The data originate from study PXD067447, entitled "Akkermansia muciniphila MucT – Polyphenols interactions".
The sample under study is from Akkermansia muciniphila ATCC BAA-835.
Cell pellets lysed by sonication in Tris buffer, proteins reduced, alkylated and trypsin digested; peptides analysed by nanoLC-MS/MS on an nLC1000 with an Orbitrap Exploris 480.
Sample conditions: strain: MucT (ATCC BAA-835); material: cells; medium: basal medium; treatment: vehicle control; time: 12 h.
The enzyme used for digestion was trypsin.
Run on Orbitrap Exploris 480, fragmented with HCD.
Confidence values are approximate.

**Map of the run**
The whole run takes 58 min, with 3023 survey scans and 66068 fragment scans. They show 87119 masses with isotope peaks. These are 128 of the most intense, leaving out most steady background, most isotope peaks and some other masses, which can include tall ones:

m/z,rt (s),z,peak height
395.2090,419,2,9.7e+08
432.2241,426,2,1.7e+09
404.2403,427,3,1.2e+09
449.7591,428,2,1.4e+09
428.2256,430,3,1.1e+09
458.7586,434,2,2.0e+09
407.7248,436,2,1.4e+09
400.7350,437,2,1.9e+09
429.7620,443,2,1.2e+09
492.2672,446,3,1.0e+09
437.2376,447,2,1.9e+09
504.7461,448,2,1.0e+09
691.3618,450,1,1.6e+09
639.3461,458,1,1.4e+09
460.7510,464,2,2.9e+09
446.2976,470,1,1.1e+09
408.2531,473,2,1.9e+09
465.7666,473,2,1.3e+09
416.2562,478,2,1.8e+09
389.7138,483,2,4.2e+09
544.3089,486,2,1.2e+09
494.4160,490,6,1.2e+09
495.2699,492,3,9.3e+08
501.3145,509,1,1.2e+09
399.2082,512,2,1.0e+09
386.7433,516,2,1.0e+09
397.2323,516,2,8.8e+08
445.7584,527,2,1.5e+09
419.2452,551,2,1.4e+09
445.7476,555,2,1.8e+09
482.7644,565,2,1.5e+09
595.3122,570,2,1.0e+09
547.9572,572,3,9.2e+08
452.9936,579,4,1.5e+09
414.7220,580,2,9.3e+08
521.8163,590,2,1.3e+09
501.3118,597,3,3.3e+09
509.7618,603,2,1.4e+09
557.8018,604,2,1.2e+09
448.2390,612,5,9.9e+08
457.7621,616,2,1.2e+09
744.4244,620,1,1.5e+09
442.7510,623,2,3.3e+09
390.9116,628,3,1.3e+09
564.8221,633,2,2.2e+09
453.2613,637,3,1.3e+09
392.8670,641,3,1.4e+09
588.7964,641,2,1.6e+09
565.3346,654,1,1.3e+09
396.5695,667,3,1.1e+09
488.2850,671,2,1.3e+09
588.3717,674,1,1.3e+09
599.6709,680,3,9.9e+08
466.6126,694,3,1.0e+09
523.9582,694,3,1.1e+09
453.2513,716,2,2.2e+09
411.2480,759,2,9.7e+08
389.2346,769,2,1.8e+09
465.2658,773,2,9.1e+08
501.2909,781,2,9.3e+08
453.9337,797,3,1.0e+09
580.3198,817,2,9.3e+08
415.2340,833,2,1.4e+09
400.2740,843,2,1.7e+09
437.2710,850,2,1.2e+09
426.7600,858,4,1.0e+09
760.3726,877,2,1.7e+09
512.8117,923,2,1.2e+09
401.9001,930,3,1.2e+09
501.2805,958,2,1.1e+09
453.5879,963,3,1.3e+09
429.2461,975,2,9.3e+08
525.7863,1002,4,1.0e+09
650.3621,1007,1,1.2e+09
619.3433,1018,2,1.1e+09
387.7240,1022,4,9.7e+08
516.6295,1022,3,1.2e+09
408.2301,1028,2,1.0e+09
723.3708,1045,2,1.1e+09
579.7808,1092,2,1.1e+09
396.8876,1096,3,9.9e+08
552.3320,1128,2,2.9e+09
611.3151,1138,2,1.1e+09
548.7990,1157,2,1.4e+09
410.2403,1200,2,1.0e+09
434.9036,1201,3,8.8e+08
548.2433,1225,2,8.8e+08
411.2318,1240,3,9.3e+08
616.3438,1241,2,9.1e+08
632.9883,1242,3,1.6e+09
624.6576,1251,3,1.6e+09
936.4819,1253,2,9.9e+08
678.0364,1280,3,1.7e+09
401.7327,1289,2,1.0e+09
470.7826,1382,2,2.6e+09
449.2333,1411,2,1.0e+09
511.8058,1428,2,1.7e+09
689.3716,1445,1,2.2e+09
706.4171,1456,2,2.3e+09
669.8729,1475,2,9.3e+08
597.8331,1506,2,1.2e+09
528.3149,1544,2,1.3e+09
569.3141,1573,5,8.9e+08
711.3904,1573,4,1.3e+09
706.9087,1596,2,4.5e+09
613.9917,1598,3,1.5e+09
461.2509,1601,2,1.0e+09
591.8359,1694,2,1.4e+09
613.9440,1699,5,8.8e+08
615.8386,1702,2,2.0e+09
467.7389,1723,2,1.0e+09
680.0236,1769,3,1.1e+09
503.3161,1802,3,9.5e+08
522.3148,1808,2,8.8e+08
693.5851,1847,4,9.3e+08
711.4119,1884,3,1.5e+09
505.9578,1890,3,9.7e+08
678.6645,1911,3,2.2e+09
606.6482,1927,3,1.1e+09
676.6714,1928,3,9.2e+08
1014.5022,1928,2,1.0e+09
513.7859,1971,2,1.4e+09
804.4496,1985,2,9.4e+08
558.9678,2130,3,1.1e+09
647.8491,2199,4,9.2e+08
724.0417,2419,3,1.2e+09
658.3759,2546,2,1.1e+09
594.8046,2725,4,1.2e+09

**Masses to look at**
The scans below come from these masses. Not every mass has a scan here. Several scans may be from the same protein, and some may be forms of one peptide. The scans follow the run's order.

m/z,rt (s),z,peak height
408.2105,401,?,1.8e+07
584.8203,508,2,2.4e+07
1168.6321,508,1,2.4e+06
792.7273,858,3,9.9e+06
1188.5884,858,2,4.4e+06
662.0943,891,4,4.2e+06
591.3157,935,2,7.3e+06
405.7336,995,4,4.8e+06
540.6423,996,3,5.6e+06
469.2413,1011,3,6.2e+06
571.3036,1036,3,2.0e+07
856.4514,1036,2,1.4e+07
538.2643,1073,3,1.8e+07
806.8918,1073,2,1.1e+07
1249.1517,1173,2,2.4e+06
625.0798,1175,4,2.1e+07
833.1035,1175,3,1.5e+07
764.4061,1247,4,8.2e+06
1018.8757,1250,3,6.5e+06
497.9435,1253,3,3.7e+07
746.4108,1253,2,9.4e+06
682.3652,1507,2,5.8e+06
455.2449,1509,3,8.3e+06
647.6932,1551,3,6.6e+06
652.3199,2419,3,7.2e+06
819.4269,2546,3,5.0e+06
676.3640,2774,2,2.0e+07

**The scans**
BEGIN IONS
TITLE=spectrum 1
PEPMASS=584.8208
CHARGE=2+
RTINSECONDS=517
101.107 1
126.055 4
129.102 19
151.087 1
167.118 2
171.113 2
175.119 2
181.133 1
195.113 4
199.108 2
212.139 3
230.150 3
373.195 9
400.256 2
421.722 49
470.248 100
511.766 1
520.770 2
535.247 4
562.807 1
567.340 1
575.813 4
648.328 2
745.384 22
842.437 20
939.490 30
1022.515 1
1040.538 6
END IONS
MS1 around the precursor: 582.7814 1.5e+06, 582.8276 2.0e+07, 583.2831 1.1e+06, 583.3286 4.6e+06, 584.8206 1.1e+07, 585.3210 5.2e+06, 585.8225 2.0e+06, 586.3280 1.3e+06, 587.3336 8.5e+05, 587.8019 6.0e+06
Best match: KTPPPISSGER (secure)
From: PDZ domain-containing protein (Amuc_2107, B2UPN8)
Peak assignments:
175.119 y1
535.247 y5
648.328 y6
745.384 y7
373.195 y7++
842.437 y8
421.722 y8++
939.490 y9
470.248 y9++
1040.538 y10
520.770 y10++
230.150 b2
511.766 y10-H2O++
212.139 b2-H2O
101.107 a1
575.813 precursor-H2O++
167.118 internal PP-CO
171.113 internal TP-CO
195.113 internal PP
199.108 internal TP

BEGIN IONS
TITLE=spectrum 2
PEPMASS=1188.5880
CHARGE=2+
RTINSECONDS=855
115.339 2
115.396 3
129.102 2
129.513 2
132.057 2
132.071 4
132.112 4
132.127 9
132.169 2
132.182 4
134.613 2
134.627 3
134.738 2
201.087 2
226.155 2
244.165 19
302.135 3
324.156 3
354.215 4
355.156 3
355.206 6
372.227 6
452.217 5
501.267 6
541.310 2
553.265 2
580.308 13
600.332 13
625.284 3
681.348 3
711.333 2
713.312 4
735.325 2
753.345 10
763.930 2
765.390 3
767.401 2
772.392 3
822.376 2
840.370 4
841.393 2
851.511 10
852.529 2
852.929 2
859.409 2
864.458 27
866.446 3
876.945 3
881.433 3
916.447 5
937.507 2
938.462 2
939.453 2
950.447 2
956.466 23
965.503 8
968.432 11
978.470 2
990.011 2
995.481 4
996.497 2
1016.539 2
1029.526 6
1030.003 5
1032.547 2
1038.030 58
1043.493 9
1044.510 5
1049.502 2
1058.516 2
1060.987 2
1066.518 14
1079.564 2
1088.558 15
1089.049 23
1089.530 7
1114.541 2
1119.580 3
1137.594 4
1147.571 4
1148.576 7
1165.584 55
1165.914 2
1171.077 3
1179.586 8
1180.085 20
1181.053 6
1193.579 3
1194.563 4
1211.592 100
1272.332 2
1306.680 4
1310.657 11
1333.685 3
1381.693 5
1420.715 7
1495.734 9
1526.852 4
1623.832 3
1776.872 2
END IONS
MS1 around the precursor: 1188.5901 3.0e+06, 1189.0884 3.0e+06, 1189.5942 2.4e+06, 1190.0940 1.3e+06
Best match: AETPPEQKNAVPASPSGDVEQPK (secure)
From: PDZ domain-containing protein (Amuc_2107, B2UPN8)
Peak assignments:
244.165 y2
372.227 y3
501.267 y4
600.332 y5
772.392 y7
859.409 y8
956.466 y9
1043.493 y10
1114.541 y11
1211.592 y12
1310.657 y13
1381.693 y14
1495.734 y15
1623.832 y16
1038.030 y20++
1088.558 y21++
201.087 b2
302.135 b3
625.284 b6
753.345 b7
881.433 b8
995.481 b9
1066.518 b10
1165.584 b11
1333.685 b13
1420.715 b14
1776.872 b18
938.462 b19++
129.102 y1-H2O
226.155 y2-H2O
354.215 y3-H2O
841.393 y8-H2O
939.453 y9-NH3
1193.579 y12-H2O
1194.563 y12-NH3
1029.526 y20-NH3++
1079.564 y21-H2O++
735.325 b7-H2O
978.470 b9-NH3
1049.502 b10-NH3
1147.571 b11-H2O
1148.576 b11-NH3
1058.516 b21-NH3++
1137.594 a11
1179.586 precursor-H2O++
1180.085 precursor-NH3++
324.156 internal PPE
452.217 internal PPEQ
580.308 internal PPEQK

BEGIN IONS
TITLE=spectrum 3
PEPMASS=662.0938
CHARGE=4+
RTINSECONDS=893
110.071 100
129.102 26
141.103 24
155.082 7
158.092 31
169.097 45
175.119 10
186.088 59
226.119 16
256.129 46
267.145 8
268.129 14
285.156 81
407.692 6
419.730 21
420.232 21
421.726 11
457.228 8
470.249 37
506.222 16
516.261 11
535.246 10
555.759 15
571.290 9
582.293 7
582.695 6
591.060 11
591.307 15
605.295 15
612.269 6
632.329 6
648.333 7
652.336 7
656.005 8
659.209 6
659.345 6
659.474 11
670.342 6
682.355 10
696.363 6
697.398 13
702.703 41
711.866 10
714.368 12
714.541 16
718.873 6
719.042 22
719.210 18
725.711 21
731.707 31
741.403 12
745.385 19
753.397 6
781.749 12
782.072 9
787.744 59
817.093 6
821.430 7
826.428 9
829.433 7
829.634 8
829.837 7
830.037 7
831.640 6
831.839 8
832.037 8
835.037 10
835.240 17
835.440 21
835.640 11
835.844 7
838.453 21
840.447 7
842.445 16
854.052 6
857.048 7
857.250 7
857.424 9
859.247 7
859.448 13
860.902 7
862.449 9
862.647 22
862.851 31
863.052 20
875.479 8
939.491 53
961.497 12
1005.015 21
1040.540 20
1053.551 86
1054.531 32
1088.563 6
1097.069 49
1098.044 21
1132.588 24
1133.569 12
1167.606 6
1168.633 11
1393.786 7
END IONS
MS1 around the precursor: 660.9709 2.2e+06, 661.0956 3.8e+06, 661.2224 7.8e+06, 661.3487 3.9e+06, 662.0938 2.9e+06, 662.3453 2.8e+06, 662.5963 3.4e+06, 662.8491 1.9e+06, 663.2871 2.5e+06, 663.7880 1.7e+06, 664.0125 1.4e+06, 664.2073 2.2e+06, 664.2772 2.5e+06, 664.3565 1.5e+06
Relative to scan 1, this peptide measures about 1476.72 Da heavier. The peaks in common include scan 1's y5, y6, y7, y8, y8++, y9, y9++ and y10.
Best match: NAVPASPSGDVEQPKKTPPPISSGER (secure)
From: PDZ domain-containing protein (Amuc_2107, B2UPN8)
Peak assignments:
175.119 y1
535.246 y5
268.129 y5++
648.333 y6
745.385 y7
842.445 y8
421.726 y8++
939.491 y9
470.249 y9++
1040.540 y10
1168.633 y11
1393.786 y13
697.398 y13++
875.479 y16++
961.497 y18++
1005.015 y19++
670.342 y19+++
1053.551 y20++
702.703 y20+++
1097.069 y21++
731.707 y21+++
1132.588 y22++
787.744 y23+++
591.060 y23++++
186.088 b2
285.156 b3
1088.563 y21-NH3++
267.145 b3-H2O
158.092 a2
141.103 internal PA-CO
169.097 internal PA
226.119 internal QP
256.129 internal PAS
591.307 y23++++ isotope

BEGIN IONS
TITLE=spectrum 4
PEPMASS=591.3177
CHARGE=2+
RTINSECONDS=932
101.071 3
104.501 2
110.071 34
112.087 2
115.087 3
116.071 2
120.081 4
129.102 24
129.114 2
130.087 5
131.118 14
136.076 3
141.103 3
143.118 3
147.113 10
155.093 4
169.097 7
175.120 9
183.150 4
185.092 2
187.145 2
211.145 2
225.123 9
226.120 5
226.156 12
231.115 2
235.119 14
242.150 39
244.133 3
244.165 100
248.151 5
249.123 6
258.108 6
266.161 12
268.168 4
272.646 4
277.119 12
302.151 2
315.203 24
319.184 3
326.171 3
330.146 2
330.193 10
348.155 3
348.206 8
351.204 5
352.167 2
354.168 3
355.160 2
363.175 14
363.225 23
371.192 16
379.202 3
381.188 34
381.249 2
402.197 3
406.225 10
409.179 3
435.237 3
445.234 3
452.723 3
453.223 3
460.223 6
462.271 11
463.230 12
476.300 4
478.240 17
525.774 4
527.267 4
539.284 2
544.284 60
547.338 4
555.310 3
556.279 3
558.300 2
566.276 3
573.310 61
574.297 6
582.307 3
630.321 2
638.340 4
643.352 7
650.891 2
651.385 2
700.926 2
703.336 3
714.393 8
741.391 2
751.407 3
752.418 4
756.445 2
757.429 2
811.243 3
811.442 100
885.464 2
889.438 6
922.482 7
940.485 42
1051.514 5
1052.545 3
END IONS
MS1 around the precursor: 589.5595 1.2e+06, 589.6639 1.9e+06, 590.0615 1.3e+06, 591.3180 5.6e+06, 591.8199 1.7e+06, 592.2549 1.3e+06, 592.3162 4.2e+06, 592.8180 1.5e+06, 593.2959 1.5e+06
Best match: LQEPAVPQSGR (secure)
From: PDZ domain-containing protein (Amuc_2107, B2UPN8)
Peak assignments:
175.120 y1
544.284 y5
272.646 y5++
643.352 y6
714.393 y7
811.442 y8
406.225 y8++
940.485 y9
242.150 b2
371.192 b3
539.284 b5
922.482 y9-H2O
1051.514 y10-NH3
525.774 y10-H2O++
225.123 b2-NH3
354.168 b3-NH3
582.307 precursor-H2O++
268.168 internal PAV
355.160 internal QEP
101.071 Imm-Q
112.087 Imm-R-NH3
129.114 Imm-R

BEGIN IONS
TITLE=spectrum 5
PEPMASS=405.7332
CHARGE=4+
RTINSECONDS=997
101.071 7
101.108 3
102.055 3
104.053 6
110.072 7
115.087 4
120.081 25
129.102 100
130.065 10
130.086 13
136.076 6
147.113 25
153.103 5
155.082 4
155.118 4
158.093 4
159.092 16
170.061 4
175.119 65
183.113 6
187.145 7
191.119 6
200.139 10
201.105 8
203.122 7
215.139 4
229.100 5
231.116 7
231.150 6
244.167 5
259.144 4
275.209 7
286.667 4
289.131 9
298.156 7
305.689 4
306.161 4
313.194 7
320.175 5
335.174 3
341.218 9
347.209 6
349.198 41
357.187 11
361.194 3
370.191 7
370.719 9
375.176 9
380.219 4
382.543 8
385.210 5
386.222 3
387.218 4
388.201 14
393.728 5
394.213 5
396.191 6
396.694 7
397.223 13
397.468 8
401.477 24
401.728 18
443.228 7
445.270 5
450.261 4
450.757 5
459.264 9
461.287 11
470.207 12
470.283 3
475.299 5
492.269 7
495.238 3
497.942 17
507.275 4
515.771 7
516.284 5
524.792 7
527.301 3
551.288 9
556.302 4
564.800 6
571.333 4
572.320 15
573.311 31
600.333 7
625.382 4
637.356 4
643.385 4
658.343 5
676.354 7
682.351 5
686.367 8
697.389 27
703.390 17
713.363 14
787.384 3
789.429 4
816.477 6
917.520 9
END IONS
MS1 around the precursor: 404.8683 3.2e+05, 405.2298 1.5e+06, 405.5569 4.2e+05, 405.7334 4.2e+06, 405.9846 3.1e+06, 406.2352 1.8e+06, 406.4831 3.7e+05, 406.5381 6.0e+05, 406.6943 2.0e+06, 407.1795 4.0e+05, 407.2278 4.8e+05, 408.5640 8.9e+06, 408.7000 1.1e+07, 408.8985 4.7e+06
Best match: KFAKPMTLNQWKK (secure)
From: PDZ domain-containing protein (Amuc_2107, B2UPN8)
Peak assignments:
147.113 y1
275.209 y2
461.287 y3
231.150 y3++
816.477 y6
524.792 y8++
573.311 y9++
382.543 y9+++
637.356 y10++
497.942 y12+++
347.209 b3
475.299 b4
703.390 b6
917.520 b8
459.264 b8++
516.284 b9++
387.218 b10+++
129.102 y1-H2O
130.086 y1-NH3
571.333 y4-H2O
572.320 y4-NH3
286.667 y4-NH3++
515.771 y8-H2O++
564.800 y9-NH3++
259.144 b2-NH3
686.367 b6-NH3
394.213 b7-NH3++
450.261 b8-H2O++
450.757 b8-NH3++
507.275 b9-H2O++
101.108 a1
401.477 precursor-NH3++++
101.071 Imm-Q
104.053 Imm-M
120.081 Imm-F
159.092 Imm-W
401.728 precursor-NH3++++ isotope

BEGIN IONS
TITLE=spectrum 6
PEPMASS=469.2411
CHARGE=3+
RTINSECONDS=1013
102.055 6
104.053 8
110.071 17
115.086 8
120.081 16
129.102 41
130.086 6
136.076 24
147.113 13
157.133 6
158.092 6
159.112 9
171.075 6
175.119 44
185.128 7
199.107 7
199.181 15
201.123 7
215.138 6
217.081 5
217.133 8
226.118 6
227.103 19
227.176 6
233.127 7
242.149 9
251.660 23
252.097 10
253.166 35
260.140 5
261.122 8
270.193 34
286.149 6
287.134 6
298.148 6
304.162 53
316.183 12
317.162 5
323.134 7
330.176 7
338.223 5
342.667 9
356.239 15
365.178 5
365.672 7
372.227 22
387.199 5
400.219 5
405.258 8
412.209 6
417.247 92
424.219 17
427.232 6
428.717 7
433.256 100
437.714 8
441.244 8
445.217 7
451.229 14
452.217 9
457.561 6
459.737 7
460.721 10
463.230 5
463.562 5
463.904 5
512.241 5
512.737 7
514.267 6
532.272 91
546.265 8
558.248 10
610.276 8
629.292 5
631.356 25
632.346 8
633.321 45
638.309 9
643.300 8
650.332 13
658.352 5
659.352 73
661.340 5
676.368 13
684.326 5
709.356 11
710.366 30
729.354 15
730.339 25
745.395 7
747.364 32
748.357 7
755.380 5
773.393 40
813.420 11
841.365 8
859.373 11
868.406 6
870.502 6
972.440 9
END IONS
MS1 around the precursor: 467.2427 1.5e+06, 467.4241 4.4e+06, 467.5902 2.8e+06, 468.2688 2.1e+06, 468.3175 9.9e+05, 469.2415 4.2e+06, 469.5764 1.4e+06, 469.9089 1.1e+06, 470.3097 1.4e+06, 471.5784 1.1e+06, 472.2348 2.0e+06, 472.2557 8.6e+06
Best match: LRYPENTDIER (secure)
From: PDZ domain-containing protein (Amuc_2107, B2UPN8)
Peak assignments:
175.119 y1
304.162 y2
417.247 y3
532.272 y4
633.321 y5
317.162 y5++
747.364 y6
270.193 b2
433.256 b3
217.133 b3++
659.352 b5
330.176 b5++
773.393 b6
387.199 b6++
158.092 y1-NH3
286.149 y2-H2O
287.134 y2-NH3
400.219 y3-NH3
514.267 y4-H2O
729.354 y6-H2O
730.339 y6-NH3
365.178 y6-H2O++
365.672 y6-NH3++
859.373 y7-NH3
253.166 b2-NH3
755.380 b6-H2O
428.717 b7-H2O++
972.440 b8-NH3
405.258 a3
631.356 a5
745.395 a6
463.562 precursor-NH3+++
199.107 internal PE-CO
217.081 internal TD
227.103 internal PE
233.127 internal YP-CO
261.122 internal YP
546.265 internal RYPE
102.055 Imm-E
136.076 Imm-Y

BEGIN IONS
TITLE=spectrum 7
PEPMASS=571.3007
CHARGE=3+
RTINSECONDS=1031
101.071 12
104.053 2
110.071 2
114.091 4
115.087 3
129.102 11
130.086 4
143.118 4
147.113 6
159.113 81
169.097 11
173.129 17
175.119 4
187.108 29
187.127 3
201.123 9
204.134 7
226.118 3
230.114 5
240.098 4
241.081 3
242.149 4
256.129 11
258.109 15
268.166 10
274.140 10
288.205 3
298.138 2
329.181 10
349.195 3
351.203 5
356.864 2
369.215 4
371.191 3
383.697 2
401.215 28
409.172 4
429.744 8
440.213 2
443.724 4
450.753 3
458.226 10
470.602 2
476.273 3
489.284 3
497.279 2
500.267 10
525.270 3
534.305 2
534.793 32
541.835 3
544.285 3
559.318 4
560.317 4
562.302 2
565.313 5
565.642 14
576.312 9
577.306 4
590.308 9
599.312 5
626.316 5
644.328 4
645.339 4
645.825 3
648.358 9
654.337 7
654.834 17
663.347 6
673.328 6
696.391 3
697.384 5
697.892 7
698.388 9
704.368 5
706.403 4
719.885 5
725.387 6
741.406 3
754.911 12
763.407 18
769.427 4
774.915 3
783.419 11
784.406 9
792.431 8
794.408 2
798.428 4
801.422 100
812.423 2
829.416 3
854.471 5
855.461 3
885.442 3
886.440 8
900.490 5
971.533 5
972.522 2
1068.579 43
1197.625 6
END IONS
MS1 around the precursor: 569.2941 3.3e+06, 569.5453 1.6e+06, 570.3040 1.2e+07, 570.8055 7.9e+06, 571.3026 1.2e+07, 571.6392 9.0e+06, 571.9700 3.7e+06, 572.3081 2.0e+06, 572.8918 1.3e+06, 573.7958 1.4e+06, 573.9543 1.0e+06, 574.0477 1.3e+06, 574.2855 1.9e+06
Best match: SVSLQEPAVPQSGREK (probable)
From: PDZ domain-containing protein (Amuc_2107, B2UPN8)
Peak assignments:
147.113 y1
489.284 y4
576.312 y5
704.368 y6
801.422 y7
401.215 y7++
900.490 y8
450.753 y8++
971.533 y9
1068.579 y10
534.793 y10++
1197.625 y11
599.312 y11++
663.347 y12++
719.885 y13++
763.407 y14++
187.108 b2
274.140 b3
644.328 b6
812.423 b8
129.102 y1-H2O
130.086 y1-NH3
783.419 y7-H2O
590.308 y11-H2O++
654.337 y12-H2O++
654.834 y12-NH3++
169.097 b2-H2O
256.129 b3-H2O
369.215 b4-H2O
497.279 b5-H2O
626.316 b6-H2O
794.408 b8-H2O
159.113 a2
173.129 internal SL-CO
201.123 internal SL
226.118 internal PQ
230.114 internal QE-CO
240.098 internal QE-H2O
242.149 internal LQ
258.109 internal QE
268.166 internal PAV
298.138 internal EPA
329.181 internal SLQ
371.191 internal LQE
458.226 internal SLQE
101.071 Imm-Q

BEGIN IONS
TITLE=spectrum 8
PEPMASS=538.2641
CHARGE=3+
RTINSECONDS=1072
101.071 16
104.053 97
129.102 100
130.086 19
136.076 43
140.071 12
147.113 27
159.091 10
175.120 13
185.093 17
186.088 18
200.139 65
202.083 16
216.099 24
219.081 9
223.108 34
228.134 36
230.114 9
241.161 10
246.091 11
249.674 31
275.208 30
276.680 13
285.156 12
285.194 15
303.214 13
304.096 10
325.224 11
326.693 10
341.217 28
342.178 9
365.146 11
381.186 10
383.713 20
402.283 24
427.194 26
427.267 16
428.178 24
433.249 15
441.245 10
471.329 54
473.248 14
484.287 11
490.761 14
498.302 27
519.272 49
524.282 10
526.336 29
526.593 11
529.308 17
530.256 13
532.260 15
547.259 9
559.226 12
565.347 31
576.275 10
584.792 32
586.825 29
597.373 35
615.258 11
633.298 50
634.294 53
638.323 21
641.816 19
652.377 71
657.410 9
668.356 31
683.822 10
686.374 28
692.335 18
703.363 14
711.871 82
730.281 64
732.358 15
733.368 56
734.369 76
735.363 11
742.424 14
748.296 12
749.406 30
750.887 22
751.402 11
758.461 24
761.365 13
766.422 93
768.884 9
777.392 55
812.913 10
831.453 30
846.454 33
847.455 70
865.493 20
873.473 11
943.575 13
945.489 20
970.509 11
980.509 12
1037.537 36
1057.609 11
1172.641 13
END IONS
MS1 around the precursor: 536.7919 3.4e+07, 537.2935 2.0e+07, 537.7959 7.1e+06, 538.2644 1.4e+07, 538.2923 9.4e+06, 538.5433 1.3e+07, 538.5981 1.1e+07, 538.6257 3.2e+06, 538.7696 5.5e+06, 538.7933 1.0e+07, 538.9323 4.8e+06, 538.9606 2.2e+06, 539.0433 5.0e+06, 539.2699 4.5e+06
Best match: QTTNMGDVNSYVRK (secure)
From: PDZ domain-containing protein (Amuc_2107, B2UPN8)
Peak assignments:
147.113 y1
303.214 y2
402.283 y3
565.347 y4
652.377 y5
326.693 y5++
766.422 y6
383.713 y6++
865.493 y7
433.249 y7++
980.509 y8
490.761 y8++
1037.537 y9
519.272 y9++
584.792 y10++
641.816 y11++
692.335 y12++
230.114 b2
748.296 b7
129.102 y1-H2O
130.086 y1-NH3
576.275 y10-NH3++
633.298 y11-NH3++
683.822 y12-NH3++
427.194 b4-H2O
428.178 b4-NH3
559.226 b5-NH3
615.258 b6-H2O
730.281 b7-H2O
101.071 a1
532.260 precursor-H2O+++
304.096 internal MGD
365.146 internal NSY
104.053 Imm-M
136.076 Imm-Y
Probable second peptide in the scan: IKGQVAMSYDNGKTWPVKK, charge 4, m/z 538.29; its peaks: y2 275.208, b4 427.267, y4 471.329, b5 526.336, b6 597.373, y5 657.410, y6 758.461, y8 943.575, y9 1057.609, y10 1172.641

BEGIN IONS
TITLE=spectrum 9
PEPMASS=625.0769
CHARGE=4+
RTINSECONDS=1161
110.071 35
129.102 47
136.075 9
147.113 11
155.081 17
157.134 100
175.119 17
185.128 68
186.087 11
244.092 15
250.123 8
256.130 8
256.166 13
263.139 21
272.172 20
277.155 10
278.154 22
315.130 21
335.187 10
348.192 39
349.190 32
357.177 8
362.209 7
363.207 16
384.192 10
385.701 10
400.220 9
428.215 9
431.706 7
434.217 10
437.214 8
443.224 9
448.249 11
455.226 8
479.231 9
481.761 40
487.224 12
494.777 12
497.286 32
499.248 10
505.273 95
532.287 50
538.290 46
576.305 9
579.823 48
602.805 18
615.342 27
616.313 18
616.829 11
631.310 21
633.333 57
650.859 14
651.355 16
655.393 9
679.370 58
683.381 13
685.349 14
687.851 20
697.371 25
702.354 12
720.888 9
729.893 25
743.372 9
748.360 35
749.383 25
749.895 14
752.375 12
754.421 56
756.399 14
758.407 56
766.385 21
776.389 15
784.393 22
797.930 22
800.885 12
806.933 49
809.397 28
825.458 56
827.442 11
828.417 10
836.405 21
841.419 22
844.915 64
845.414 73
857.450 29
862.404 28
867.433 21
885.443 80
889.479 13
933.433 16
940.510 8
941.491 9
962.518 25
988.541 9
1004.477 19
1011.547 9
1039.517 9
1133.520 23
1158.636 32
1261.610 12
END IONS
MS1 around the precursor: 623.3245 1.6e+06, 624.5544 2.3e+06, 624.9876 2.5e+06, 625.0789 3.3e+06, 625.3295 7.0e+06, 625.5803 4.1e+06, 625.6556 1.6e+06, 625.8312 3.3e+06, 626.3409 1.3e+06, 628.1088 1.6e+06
Best match: SDQRPLSTPGTGAAPVHAGSLPQPR (secure)
From: PDZ domain-containing protein (Amuc_2107, B2UPN8)
Peak assignments:
175.119 y1
272.172 y2
497.286 y4
754.421 y7
825.458 y8
962.518 y9
481.761 y9++
1158.636 y11
579.823 y11++
615.342 y12++
650.859 y13++
679.370 y14++
729.893 y15++
758.407 y16++
806.933 y17++
538.290 y17+++
857.450 y18++
487.224 b4
697.371 b6
784.393 b7
885.443 b8
443.224 b8++
1039.517 b10
720.888 y15-H2O++
749.895 y16-NH3++
797.930 y17-H2O++
766.385 b7-H2O
384.192 b7-NH3++
867.433 b8-H2O
434.217 b8-H2O++
828.417 b17-NH3++
756.399 a7
155.081 internal PG
244.092 internal DQ
256.130 internal TPG
357.177 internal TPGT
455.226 internal PGTGAA
110.071 Imm-H
651.355 y13++ isotope

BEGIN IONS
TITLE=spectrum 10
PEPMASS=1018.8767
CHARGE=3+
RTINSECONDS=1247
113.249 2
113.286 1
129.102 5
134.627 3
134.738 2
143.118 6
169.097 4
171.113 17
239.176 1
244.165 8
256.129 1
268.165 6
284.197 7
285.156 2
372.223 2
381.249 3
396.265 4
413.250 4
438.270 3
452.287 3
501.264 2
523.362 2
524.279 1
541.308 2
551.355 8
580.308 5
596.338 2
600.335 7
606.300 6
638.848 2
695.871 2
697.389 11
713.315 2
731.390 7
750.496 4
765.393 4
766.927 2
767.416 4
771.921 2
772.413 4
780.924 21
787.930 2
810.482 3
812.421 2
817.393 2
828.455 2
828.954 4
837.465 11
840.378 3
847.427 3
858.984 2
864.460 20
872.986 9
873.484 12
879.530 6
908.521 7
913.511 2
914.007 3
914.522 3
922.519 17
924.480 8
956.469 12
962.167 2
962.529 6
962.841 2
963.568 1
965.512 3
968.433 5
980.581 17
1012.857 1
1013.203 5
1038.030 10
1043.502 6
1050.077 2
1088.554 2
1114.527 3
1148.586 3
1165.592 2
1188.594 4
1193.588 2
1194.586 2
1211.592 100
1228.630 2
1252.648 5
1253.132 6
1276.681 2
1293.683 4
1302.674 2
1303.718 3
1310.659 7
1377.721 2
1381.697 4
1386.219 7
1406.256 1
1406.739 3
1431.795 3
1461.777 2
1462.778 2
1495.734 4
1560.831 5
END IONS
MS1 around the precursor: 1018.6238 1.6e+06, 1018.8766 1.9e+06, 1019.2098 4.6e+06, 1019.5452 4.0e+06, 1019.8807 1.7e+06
Compared with scan 2, this peptide measures about 678.45 Da heavier. The peaks in common include scan 2's y10, y11, y12, y13, y14, y15, y20++ and y21++. Shifted by that mass: that scan's b2 to 879.530 (b9 here), b3 to 980.581 (b10 here), b6 to 1303.718 (b13 here), b7 to 1431.795 (b14 here).
Best match: AVLPAVKAETPPEQKNAVPASPSGDVEQPK (secure)
From: PDZ domain-containing protein (Amuc_2107, B2UPN8)
Peak assignments:
244.165 y2
372.223 y3
501.264 y4
600.335 y5
956.469 y9
1043.502 y10
1114.527 y11
1211.592 y12
606.300 y12++
1310.659 y13
1381.697 y14
1495.734 y15
812.421 y16++
1038.030 y20++
1088.554 y21++
1188.594 y23++
1252.648 y24++
1386.219 y27++
924.480 y27+++
171.113 b2
284.197 b3
381.249 b4
452.287 b5
551.355 b6
750.496 b8
879.530 b9
980.581 b10
1303.718 b13
1431.795 b14
837.465 b16++
872.986 b17++
922.519 b18++
1050.077 b21++
129.102 y1-H2O
1193.588 y12-H2O
771.921 b15-NH3++
828.455 b16-H2O++
828.954 b16-NH3++
864.460 b17-NH3++
913.511 b18-H2O++
914.007 b18-NH3++
962.529 b19-NH3++
143.118 a2
523.362 a6
1013.203 precursor-NH3+++
169.097 internal PA
256.129 internal PAS
268.165 internal PAV
285.156 internal NAV
413.250 internal KNAV
580.308 internal PPEQK
596.338 internal PAVKAE
873.484 b17++ isotope
1194.586 y12-H2O isotope

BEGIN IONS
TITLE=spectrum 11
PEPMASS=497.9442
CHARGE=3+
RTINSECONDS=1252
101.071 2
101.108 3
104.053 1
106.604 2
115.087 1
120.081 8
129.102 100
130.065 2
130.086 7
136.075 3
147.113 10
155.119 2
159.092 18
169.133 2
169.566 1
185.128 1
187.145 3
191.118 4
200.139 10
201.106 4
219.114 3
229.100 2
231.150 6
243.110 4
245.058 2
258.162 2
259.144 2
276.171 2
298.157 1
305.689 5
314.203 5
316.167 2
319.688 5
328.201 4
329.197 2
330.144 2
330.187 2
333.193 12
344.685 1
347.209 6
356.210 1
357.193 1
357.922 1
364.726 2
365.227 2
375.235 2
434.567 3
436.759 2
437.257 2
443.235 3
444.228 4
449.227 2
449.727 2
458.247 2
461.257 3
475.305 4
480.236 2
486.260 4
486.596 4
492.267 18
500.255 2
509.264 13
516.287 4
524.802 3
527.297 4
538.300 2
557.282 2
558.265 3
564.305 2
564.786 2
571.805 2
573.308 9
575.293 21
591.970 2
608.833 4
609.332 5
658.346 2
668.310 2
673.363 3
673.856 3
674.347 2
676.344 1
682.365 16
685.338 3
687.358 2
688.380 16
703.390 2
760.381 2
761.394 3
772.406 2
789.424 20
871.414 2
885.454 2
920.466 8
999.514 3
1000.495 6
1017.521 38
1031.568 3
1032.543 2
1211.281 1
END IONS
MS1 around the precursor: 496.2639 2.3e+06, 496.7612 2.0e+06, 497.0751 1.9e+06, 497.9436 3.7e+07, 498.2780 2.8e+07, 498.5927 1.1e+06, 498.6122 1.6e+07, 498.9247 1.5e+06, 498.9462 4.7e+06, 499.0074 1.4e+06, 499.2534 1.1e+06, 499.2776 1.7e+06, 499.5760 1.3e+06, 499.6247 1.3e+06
Against scan 5, the neutral mass is about 128.09 Da lighter. The peaks in common include that scan's b3, b4, b6, b9++ and y1. Moved by the same mass, divided by the ion's charge: scan 5's y3 to 333.193 (y2 here), y6 to 688.380 (y5 here), y9++ to 509.264 (y8++ here), y10++ to 573.308 (y9++ here).
Best match: KFAKPMTLNQWK (secure)
From: PDZ domain-containing protein (Amuc_2107, B2UPN8)
Peak assignments:
147.113 y1
333.193 y2
461.257 y3
575.293 y4
688.380 y5
789.424 y6
920.466 y7
1017.521 y8
509.264 y8++
573.308 y9++
608.833 y10++
682.365 y11++
276.171 b2
347.209 b3
475.305 b4
703.390 b6
1031.568 b9
516.287 b9++
673.363 b11++
129.102 y1-H2O
130.086 y1-NH3
316.167 y2-NH3
444.228 y3-NH3
557.282 y4-H2O
558.265 y4-NH3
772.406 y6-NH3
999.514 y8-H2O
1000.495 y8-NH3
500.255 y8-H2O++
564.305 y9-H2O++
673.856 y11-NH3++
258.162 b2-H2O
259.144 b2-NH3
329.197 b3-H2O
330.187 b3-NH3
571.805 b10-NH3++
101.108 a1
492.267 precursor-NH3+++
191.118 internal FA-CO
200.139 internal AK
201.106 internal PM-CO
219.114 internal FA
229.100 internal PM
243.110 internal NQ
357.193 internal KPM
443.235 internal PMTL
458.247 internal KPMT
685.338 internal PMTLNQ
101.071 Imm-Q
104.053 Imm-M
120.081 Imm-F
159.092 Imm-W
609.332 y10++ isotope

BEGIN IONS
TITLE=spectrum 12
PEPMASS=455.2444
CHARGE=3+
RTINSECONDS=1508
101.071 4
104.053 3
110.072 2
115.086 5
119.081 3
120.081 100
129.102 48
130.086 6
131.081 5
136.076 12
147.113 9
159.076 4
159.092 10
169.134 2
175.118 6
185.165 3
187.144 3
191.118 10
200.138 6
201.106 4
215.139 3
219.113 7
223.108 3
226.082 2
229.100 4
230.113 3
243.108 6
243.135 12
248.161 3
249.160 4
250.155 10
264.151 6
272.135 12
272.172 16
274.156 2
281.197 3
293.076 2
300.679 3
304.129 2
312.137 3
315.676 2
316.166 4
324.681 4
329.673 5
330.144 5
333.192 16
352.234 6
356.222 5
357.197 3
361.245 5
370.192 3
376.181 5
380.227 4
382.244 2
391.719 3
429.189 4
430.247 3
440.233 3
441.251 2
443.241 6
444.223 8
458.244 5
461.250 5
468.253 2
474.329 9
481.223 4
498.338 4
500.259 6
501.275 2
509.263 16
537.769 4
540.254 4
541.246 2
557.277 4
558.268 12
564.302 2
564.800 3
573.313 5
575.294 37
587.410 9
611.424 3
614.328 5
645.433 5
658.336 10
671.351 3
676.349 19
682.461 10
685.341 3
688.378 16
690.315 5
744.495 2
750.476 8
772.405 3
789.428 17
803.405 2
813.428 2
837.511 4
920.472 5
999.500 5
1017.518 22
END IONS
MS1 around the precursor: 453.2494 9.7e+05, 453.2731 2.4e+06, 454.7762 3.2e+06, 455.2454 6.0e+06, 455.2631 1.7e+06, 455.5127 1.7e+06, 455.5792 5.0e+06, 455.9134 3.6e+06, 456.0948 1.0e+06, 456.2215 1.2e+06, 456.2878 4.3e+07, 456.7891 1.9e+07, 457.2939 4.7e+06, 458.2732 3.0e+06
Relative to scan 11, this peptide measures about 128.10 Da lighter. Shared peaks include that scan's y1, y2, y3, y5, y7, y8, y8++ and y9++. Moved by the same mass: that scan's b3 to 219.113 (b2 here).
Best match: FAKPMTLNQWK (secure)
From: PDZ domain-containing protein (Amuc_2107, B2UPN8)
Peak assignments:
147.113 y1
333.192 y2
461.250 y3
688.378 y5
920.472 y7
1017.518 y8
509.263 y8++
573.313 y9++
219.113 b2
676.349 b6
789.428 b7
129.102 y1-H2O
130.086 y1-NH3
316.166 y2-NH3
444.223 y3-NH3
671.351 y5-NH3
999.500 y8-H2O
500.259 y8-H2O++
564.302 y9-H2O++
564.800 y9-NH3++
658.336 b6-H2O
329.673 b6-H2O++
772.405 b7-NH3
443.241 b8-H2O++
191.118 a2
187.144 internal TL-CO
200.138 internal AK
201.106 internal PM-CO
215.139 internal TL
229.100 internal PM
243.108 internal NQ
357.197 internal KPM
429.189 internal NQW
458.244 internal KPMT
557.277 internal PMTLN
101.071 Imm-Q
104.053 Imm-M
120.081 Imm-F
159.092 Imm-W
Probable second peptide in the scan: ASYIILTK, charge 2, m/z 454.78; its peaks: b2 159.076, y2 248.161, y3 361.245, y4 474.329, y5 587.410, y6 750.476, y7 837.511

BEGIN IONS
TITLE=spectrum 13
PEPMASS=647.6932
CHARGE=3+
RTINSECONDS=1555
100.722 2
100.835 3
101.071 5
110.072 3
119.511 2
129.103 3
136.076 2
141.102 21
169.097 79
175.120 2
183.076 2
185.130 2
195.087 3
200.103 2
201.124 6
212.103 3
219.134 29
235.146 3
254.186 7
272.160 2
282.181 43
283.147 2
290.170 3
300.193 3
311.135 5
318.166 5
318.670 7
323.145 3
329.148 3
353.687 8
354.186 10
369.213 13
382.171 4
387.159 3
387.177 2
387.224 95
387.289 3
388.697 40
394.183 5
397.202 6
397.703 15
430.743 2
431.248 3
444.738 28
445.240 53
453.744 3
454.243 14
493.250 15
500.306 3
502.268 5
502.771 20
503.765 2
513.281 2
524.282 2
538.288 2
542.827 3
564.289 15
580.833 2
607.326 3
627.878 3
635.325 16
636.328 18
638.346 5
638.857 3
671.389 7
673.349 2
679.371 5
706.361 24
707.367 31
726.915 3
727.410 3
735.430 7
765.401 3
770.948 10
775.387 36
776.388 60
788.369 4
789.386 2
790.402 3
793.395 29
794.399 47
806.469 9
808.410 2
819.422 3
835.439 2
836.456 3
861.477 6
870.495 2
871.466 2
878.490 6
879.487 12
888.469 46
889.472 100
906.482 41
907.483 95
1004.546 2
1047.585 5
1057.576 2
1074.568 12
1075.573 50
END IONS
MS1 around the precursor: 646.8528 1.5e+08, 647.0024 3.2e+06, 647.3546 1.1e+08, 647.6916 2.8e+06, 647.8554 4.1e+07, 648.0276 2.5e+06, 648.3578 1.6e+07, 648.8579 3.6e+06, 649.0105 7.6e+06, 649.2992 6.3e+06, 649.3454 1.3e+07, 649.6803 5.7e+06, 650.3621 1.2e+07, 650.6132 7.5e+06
Best match: EAQAAQSAVTPVLETRLR as its M+1 isotope (probable)
From: PDZ domain-containing protein (Amuc_2107, B2UPN8)
Peak assignments:
175.120 y1
542.827 y9++
627.878 y11++
735.430 y13++
770.948 y14++
806.469 y15++
870.495 y16++
329.148 b3
726.915 y13-NH3++
183.076 b2-H2O
311.135 b3-H2O
382.171 b4-H2O
101.071 Imm-Q
727.410 y13-NH3++ isotope

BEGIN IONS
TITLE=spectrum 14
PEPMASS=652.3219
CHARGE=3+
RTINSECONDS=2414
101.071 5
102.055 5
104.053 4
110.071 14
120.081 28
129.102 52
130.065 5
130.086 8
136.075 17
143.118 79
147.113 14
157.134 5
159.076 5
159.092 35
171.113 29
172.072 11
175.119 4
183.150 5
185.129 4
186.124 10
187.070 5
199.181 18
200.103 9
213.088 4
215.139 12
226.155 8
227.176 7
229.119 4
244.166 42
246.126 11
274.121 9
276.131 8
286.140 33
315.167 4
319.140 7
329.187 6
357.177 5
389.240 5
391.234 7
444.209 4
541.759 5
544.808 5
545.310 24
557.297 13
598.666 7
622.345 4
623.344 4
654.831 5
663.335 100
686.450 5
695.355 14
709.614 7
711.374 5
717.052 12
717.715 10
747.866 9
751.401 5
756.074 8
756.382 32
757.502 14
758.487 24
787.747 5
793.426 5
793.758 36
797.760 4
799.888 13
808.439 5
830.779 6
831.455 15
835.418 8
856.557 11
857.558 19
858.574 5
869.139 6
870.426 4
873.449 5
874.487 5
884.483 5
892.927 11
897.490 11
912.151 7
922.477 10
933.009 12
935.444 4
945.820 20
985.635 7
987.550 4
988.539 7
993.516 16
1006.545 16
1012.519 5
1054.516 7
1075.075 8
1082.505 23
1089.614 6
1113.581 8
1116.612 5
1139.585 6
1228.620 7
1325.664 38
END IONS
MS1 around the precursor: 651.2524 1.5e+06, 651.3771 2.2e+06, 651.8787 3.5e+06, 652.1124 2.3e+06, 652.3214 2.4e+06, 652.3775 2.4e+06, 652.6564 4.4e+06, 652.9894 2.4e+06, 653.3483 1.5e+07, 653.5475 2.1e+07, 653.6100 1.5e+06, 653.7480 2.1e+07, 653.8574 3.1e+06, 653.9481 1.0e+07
Best match: GLDASWPDTNFRGFFPK (secure)
From: PDZ domain-containing protein (Amuc_2107, B2UPN8)
Peak assignments:
147.113 y1
244.166 y2
391.234 y3
1113.581 y9
557.297 y9++
1228.620 y10
1325.664 y11
663.335 y11++
756.382 y12++
799.888 y13++
835.418 y14++
892.927 y15++
171.113 b2
286.140 b3
357.177 b4
444.209 b5
129.102 y1-H2O
130.086 y1-NH3
226.155 y2-H2O
747.866 y12-NH3++
143.118 a2
159.076 internal AS
187.070 internal DA
213.088 internal PD
229.119 internal LD
246.126 internal SW-CO
274.121 internal SW
120.081 Imm-F
159.092 Imm-W

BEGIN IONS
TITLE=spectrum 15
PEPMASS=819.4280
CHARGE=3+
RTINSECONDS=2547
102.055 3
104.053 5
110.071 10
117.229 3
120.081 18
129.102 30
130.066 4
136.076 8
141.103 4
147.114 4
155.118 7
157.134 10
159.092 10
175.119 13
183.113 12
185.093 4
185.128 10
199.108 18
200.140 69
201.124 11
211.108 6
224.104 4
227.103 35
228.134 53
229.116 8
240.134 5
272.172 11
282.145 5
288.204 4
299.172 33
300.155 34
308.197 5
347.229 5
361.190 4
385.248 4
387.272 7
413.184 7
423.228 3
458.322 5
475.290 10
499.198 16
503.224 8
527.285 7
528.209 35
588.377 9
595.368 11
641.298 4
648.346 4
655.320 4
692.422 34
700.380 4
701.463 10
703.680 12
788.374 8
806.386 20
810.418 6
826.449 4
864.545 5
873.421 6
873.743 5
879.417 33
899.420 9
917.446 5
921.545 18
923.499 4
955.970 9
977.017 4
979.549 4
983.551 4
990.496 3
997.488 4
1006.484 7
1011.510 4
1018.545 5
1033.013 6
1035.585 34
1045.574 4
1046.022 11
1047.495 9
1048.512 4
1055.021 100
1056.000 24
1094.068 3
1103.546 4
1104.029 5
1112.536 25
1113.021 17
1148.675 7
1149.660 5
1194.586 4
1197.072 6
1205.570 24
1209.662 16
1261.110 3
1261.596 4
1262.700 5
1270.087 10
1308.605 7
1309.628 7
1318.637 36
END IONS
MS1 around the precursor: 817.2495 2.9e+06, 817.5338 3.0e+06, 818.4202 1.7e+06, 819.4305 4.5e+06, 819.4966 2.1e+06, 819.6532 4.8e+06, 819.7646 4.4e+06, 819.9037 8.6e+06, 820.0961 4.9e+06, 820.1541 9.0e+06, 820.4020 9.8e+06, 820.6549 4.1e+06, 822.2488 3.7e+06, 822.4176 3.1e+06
Best match: MEHTPPLPSGFNINGYLIQSLK (secure)
From: PDZ domain-containing protein (Amuc_2107, B2UPN8)
Peak assignments:
147.114 y1
347.229 y3
475.290 y4
588.377 y5
701.463 y6
921.545 y8
1035.585 y9
1148.675 y10
1262.700 y11
979.549 y18++
499.198 b4
806.386 b7
1047.495 b10
1308.605 b12
129.102 y1-H2O
1018.545 y9-NH3
788.374 b7-H2O
102.055 Imm-E
104.053 Imm-M
110.071 Imm-H
120.081 Imm-F
136.076 Imm-Y

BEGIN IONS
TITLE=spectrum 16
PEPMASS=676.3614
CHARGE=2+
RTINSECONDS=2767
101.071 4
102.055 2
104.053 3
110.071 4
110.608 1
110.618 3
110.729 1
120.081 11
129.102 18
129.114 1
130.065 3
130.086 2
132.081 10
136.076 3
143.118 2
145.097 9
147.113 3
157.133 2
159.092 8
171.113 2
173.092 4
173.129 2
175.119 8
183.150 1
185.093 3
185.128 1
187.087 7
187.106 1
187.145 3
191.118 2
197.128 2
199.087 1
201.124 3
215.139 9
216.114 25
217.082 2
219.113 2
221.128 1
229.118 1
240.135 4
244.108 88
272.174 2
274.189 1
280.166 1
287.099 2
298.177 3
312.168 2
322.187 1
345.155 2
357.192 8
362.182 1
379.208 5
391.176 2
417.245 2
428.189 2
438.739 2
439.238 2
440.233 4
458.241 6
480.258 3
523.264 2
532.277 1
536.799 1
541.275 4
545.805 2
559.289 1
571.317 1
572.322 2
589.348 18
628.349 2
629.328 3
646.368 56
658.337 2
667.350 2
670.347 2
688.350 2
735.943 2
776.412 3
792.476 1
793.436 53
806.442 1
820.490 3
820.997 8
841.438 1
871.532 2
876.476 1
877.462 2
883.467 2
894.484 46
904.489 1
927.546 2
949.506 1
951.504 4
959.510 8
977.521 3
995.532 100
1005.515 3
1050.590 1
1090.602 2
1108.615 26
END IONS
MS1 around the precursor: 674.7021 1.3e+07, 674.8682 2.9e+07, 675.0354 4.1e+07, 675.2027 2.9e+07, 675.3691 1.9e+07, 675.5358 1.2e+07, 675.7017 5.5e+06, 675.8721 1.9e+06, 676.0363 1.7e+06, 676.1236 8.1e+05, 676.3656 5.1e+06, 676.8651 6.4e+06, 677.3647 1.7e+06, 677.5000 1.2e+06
Best match: GWITTFGPLGFR (secure)
From: PDZ domain-containing protein (Amuc_2107, B2UPN8)
Peak assignments:
175.119 y1
322.187 y2
379.208 y3
589.348 y5
646.368 y6
793.436 y7
894.484 y8
995.532 y9
1108.615 y10
244.108 b2
357.192 b3
458.241 b4
559.289 b5
362.182 y3-NH3
572.322 y5-NH3
776.412 y7-NH3
876.476 y8-H2O
877.462 y8-NH3
438.739 y8-H2O++
977.521 y9-H2O
1090.602 y10-H2O
545.805 y10-H2O++
440.233 b4-H2O
541.275 b5-H2O
688.350 b6-H2O
216.114 a2
143.118 internal LG-CO
171.113 internal LG
187.145 internal IT-CO
197.128 internal IT-H2O
215.139 internal IT
120.081 Imm-F
129.114 Imm-R
159.092 Imm-W
439.238 y8-H2O++ isotope

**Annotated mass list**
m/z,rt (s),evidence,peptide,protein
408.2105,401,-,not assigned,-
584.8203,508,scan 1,KTPPPISSGER,PDZ domain-containing protein (B2UPN8)
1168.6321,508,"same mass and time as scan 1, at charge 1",KTPPPISSGER,PDZ domain-containing protein (B2UPN8)
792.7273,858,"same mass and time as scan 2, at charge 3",AETPPEQKNAVPASPSGDVEQPK,PDZ domain-containing protein (B2UPN8)
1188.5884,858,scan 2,AETPPEQKNAVPASPSGDVEQPK,PDZ domain-containing protein (B2UPN8)
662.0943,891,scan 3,NAVPASPSGDVEQPKKTPPPISSGER,PDZ domain-containing protein (B2UPN8)
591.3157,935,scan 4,LQEPAVPQSGR,PDZ domain-containing protein (B2UPN8)
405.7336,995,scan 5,KFAKPMTLNQWKK,PDZ domain-containing protein (B2UPN8)
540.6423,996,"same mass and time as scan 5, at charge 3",KFAKPMTLNQWKK,PDZ domain-containing protein (B2UPN8)
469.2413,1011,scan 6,LRYPENTDIER,PDZ domain-containing protein (B2UPN8)
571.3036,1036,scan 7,SVSLQEPAVPQSGREK,PDZ domain-containing protein (B2UPN8)
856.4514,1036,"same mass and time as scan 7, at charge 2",SVSLQEPAVPQSGREK,PDZ domain-containing protein (B2UPN8)
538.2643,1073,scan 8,QTTNMGDVNSYVRK,PDZ domain-containing protein (B2UPN8)
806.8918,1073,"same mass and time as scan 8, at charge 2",QTTNMGDVNSYVRK,PDZ domain-containing protein (B2UPN8)
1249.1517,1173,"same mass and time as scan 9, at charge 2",SDQRPLSTPGTGAAPVHAGSLPQPR,PDZ domain-containing protein (B2UPN8)
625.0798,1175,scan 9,SDQRPLSTPGTGAAPVHAGSLPQPR,PDZ domain-containing protein (B2UPN8)
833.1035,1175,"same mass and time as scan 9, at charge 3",SDQRPLSTPGTGAAPVHAGSLPQPR,PDZ domain-containing protein (B2UPN8)
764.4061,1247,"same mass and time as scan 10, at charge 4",AVLPAVKAETPPEQKNAVPASPSGDVEQPK,PDZ domain-containing protein (B2UPN8)
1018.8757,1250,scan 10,AVLPAVKAETPPEQKNAVPASPSGDVEQPK,PDZ domain-containing protein (B2UPN8)
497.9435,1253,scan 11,KFAKPMTLNQWK,PDZ domain-containing protein (B2UPN8)
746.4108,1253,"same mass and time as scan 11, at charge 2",KFAKPMTLNQWK,PDZ domain-containing protein (B2UPN8)
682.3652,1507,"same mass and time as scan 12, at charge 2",FAKPMTLNQWK,PDZ domain-containing protein (B2UPN8)
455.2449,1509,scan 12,FAKPMTLNQWK,PDZ domain-containing protein (B2UPN8)
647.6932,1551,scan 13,EAQAAQSAVTPVLETRLR as its M+1 isotope,PDZ domain-containing protein (B2UPN8)
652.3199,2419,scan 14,GLDASWPDTNFRGFFPK,PDZ domain-containing protein (B2UPN8)
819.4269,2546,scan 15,MEHTPPLPSGFNINGYLIQSLK,PDZ domain-containing protein (B2UPN8)
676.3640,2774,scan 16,GWITTFGPLGFR,PDZ domain-containing protein (B2UPN8)

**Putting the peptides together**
- Scans 1, 2, 3, 4, 5, 6, 7, 8, 9, 10, 11, 12, 13, 14, 15 and 16: 16 peptides of PDZ domain-containing protein (Amuc_2107, B2UPN8). These scans cover residues 1-22, 61-71, 127-151, 184-199, 209-249, 295-312, 318-343, 362-373 and 376-392 of its 1458 residues.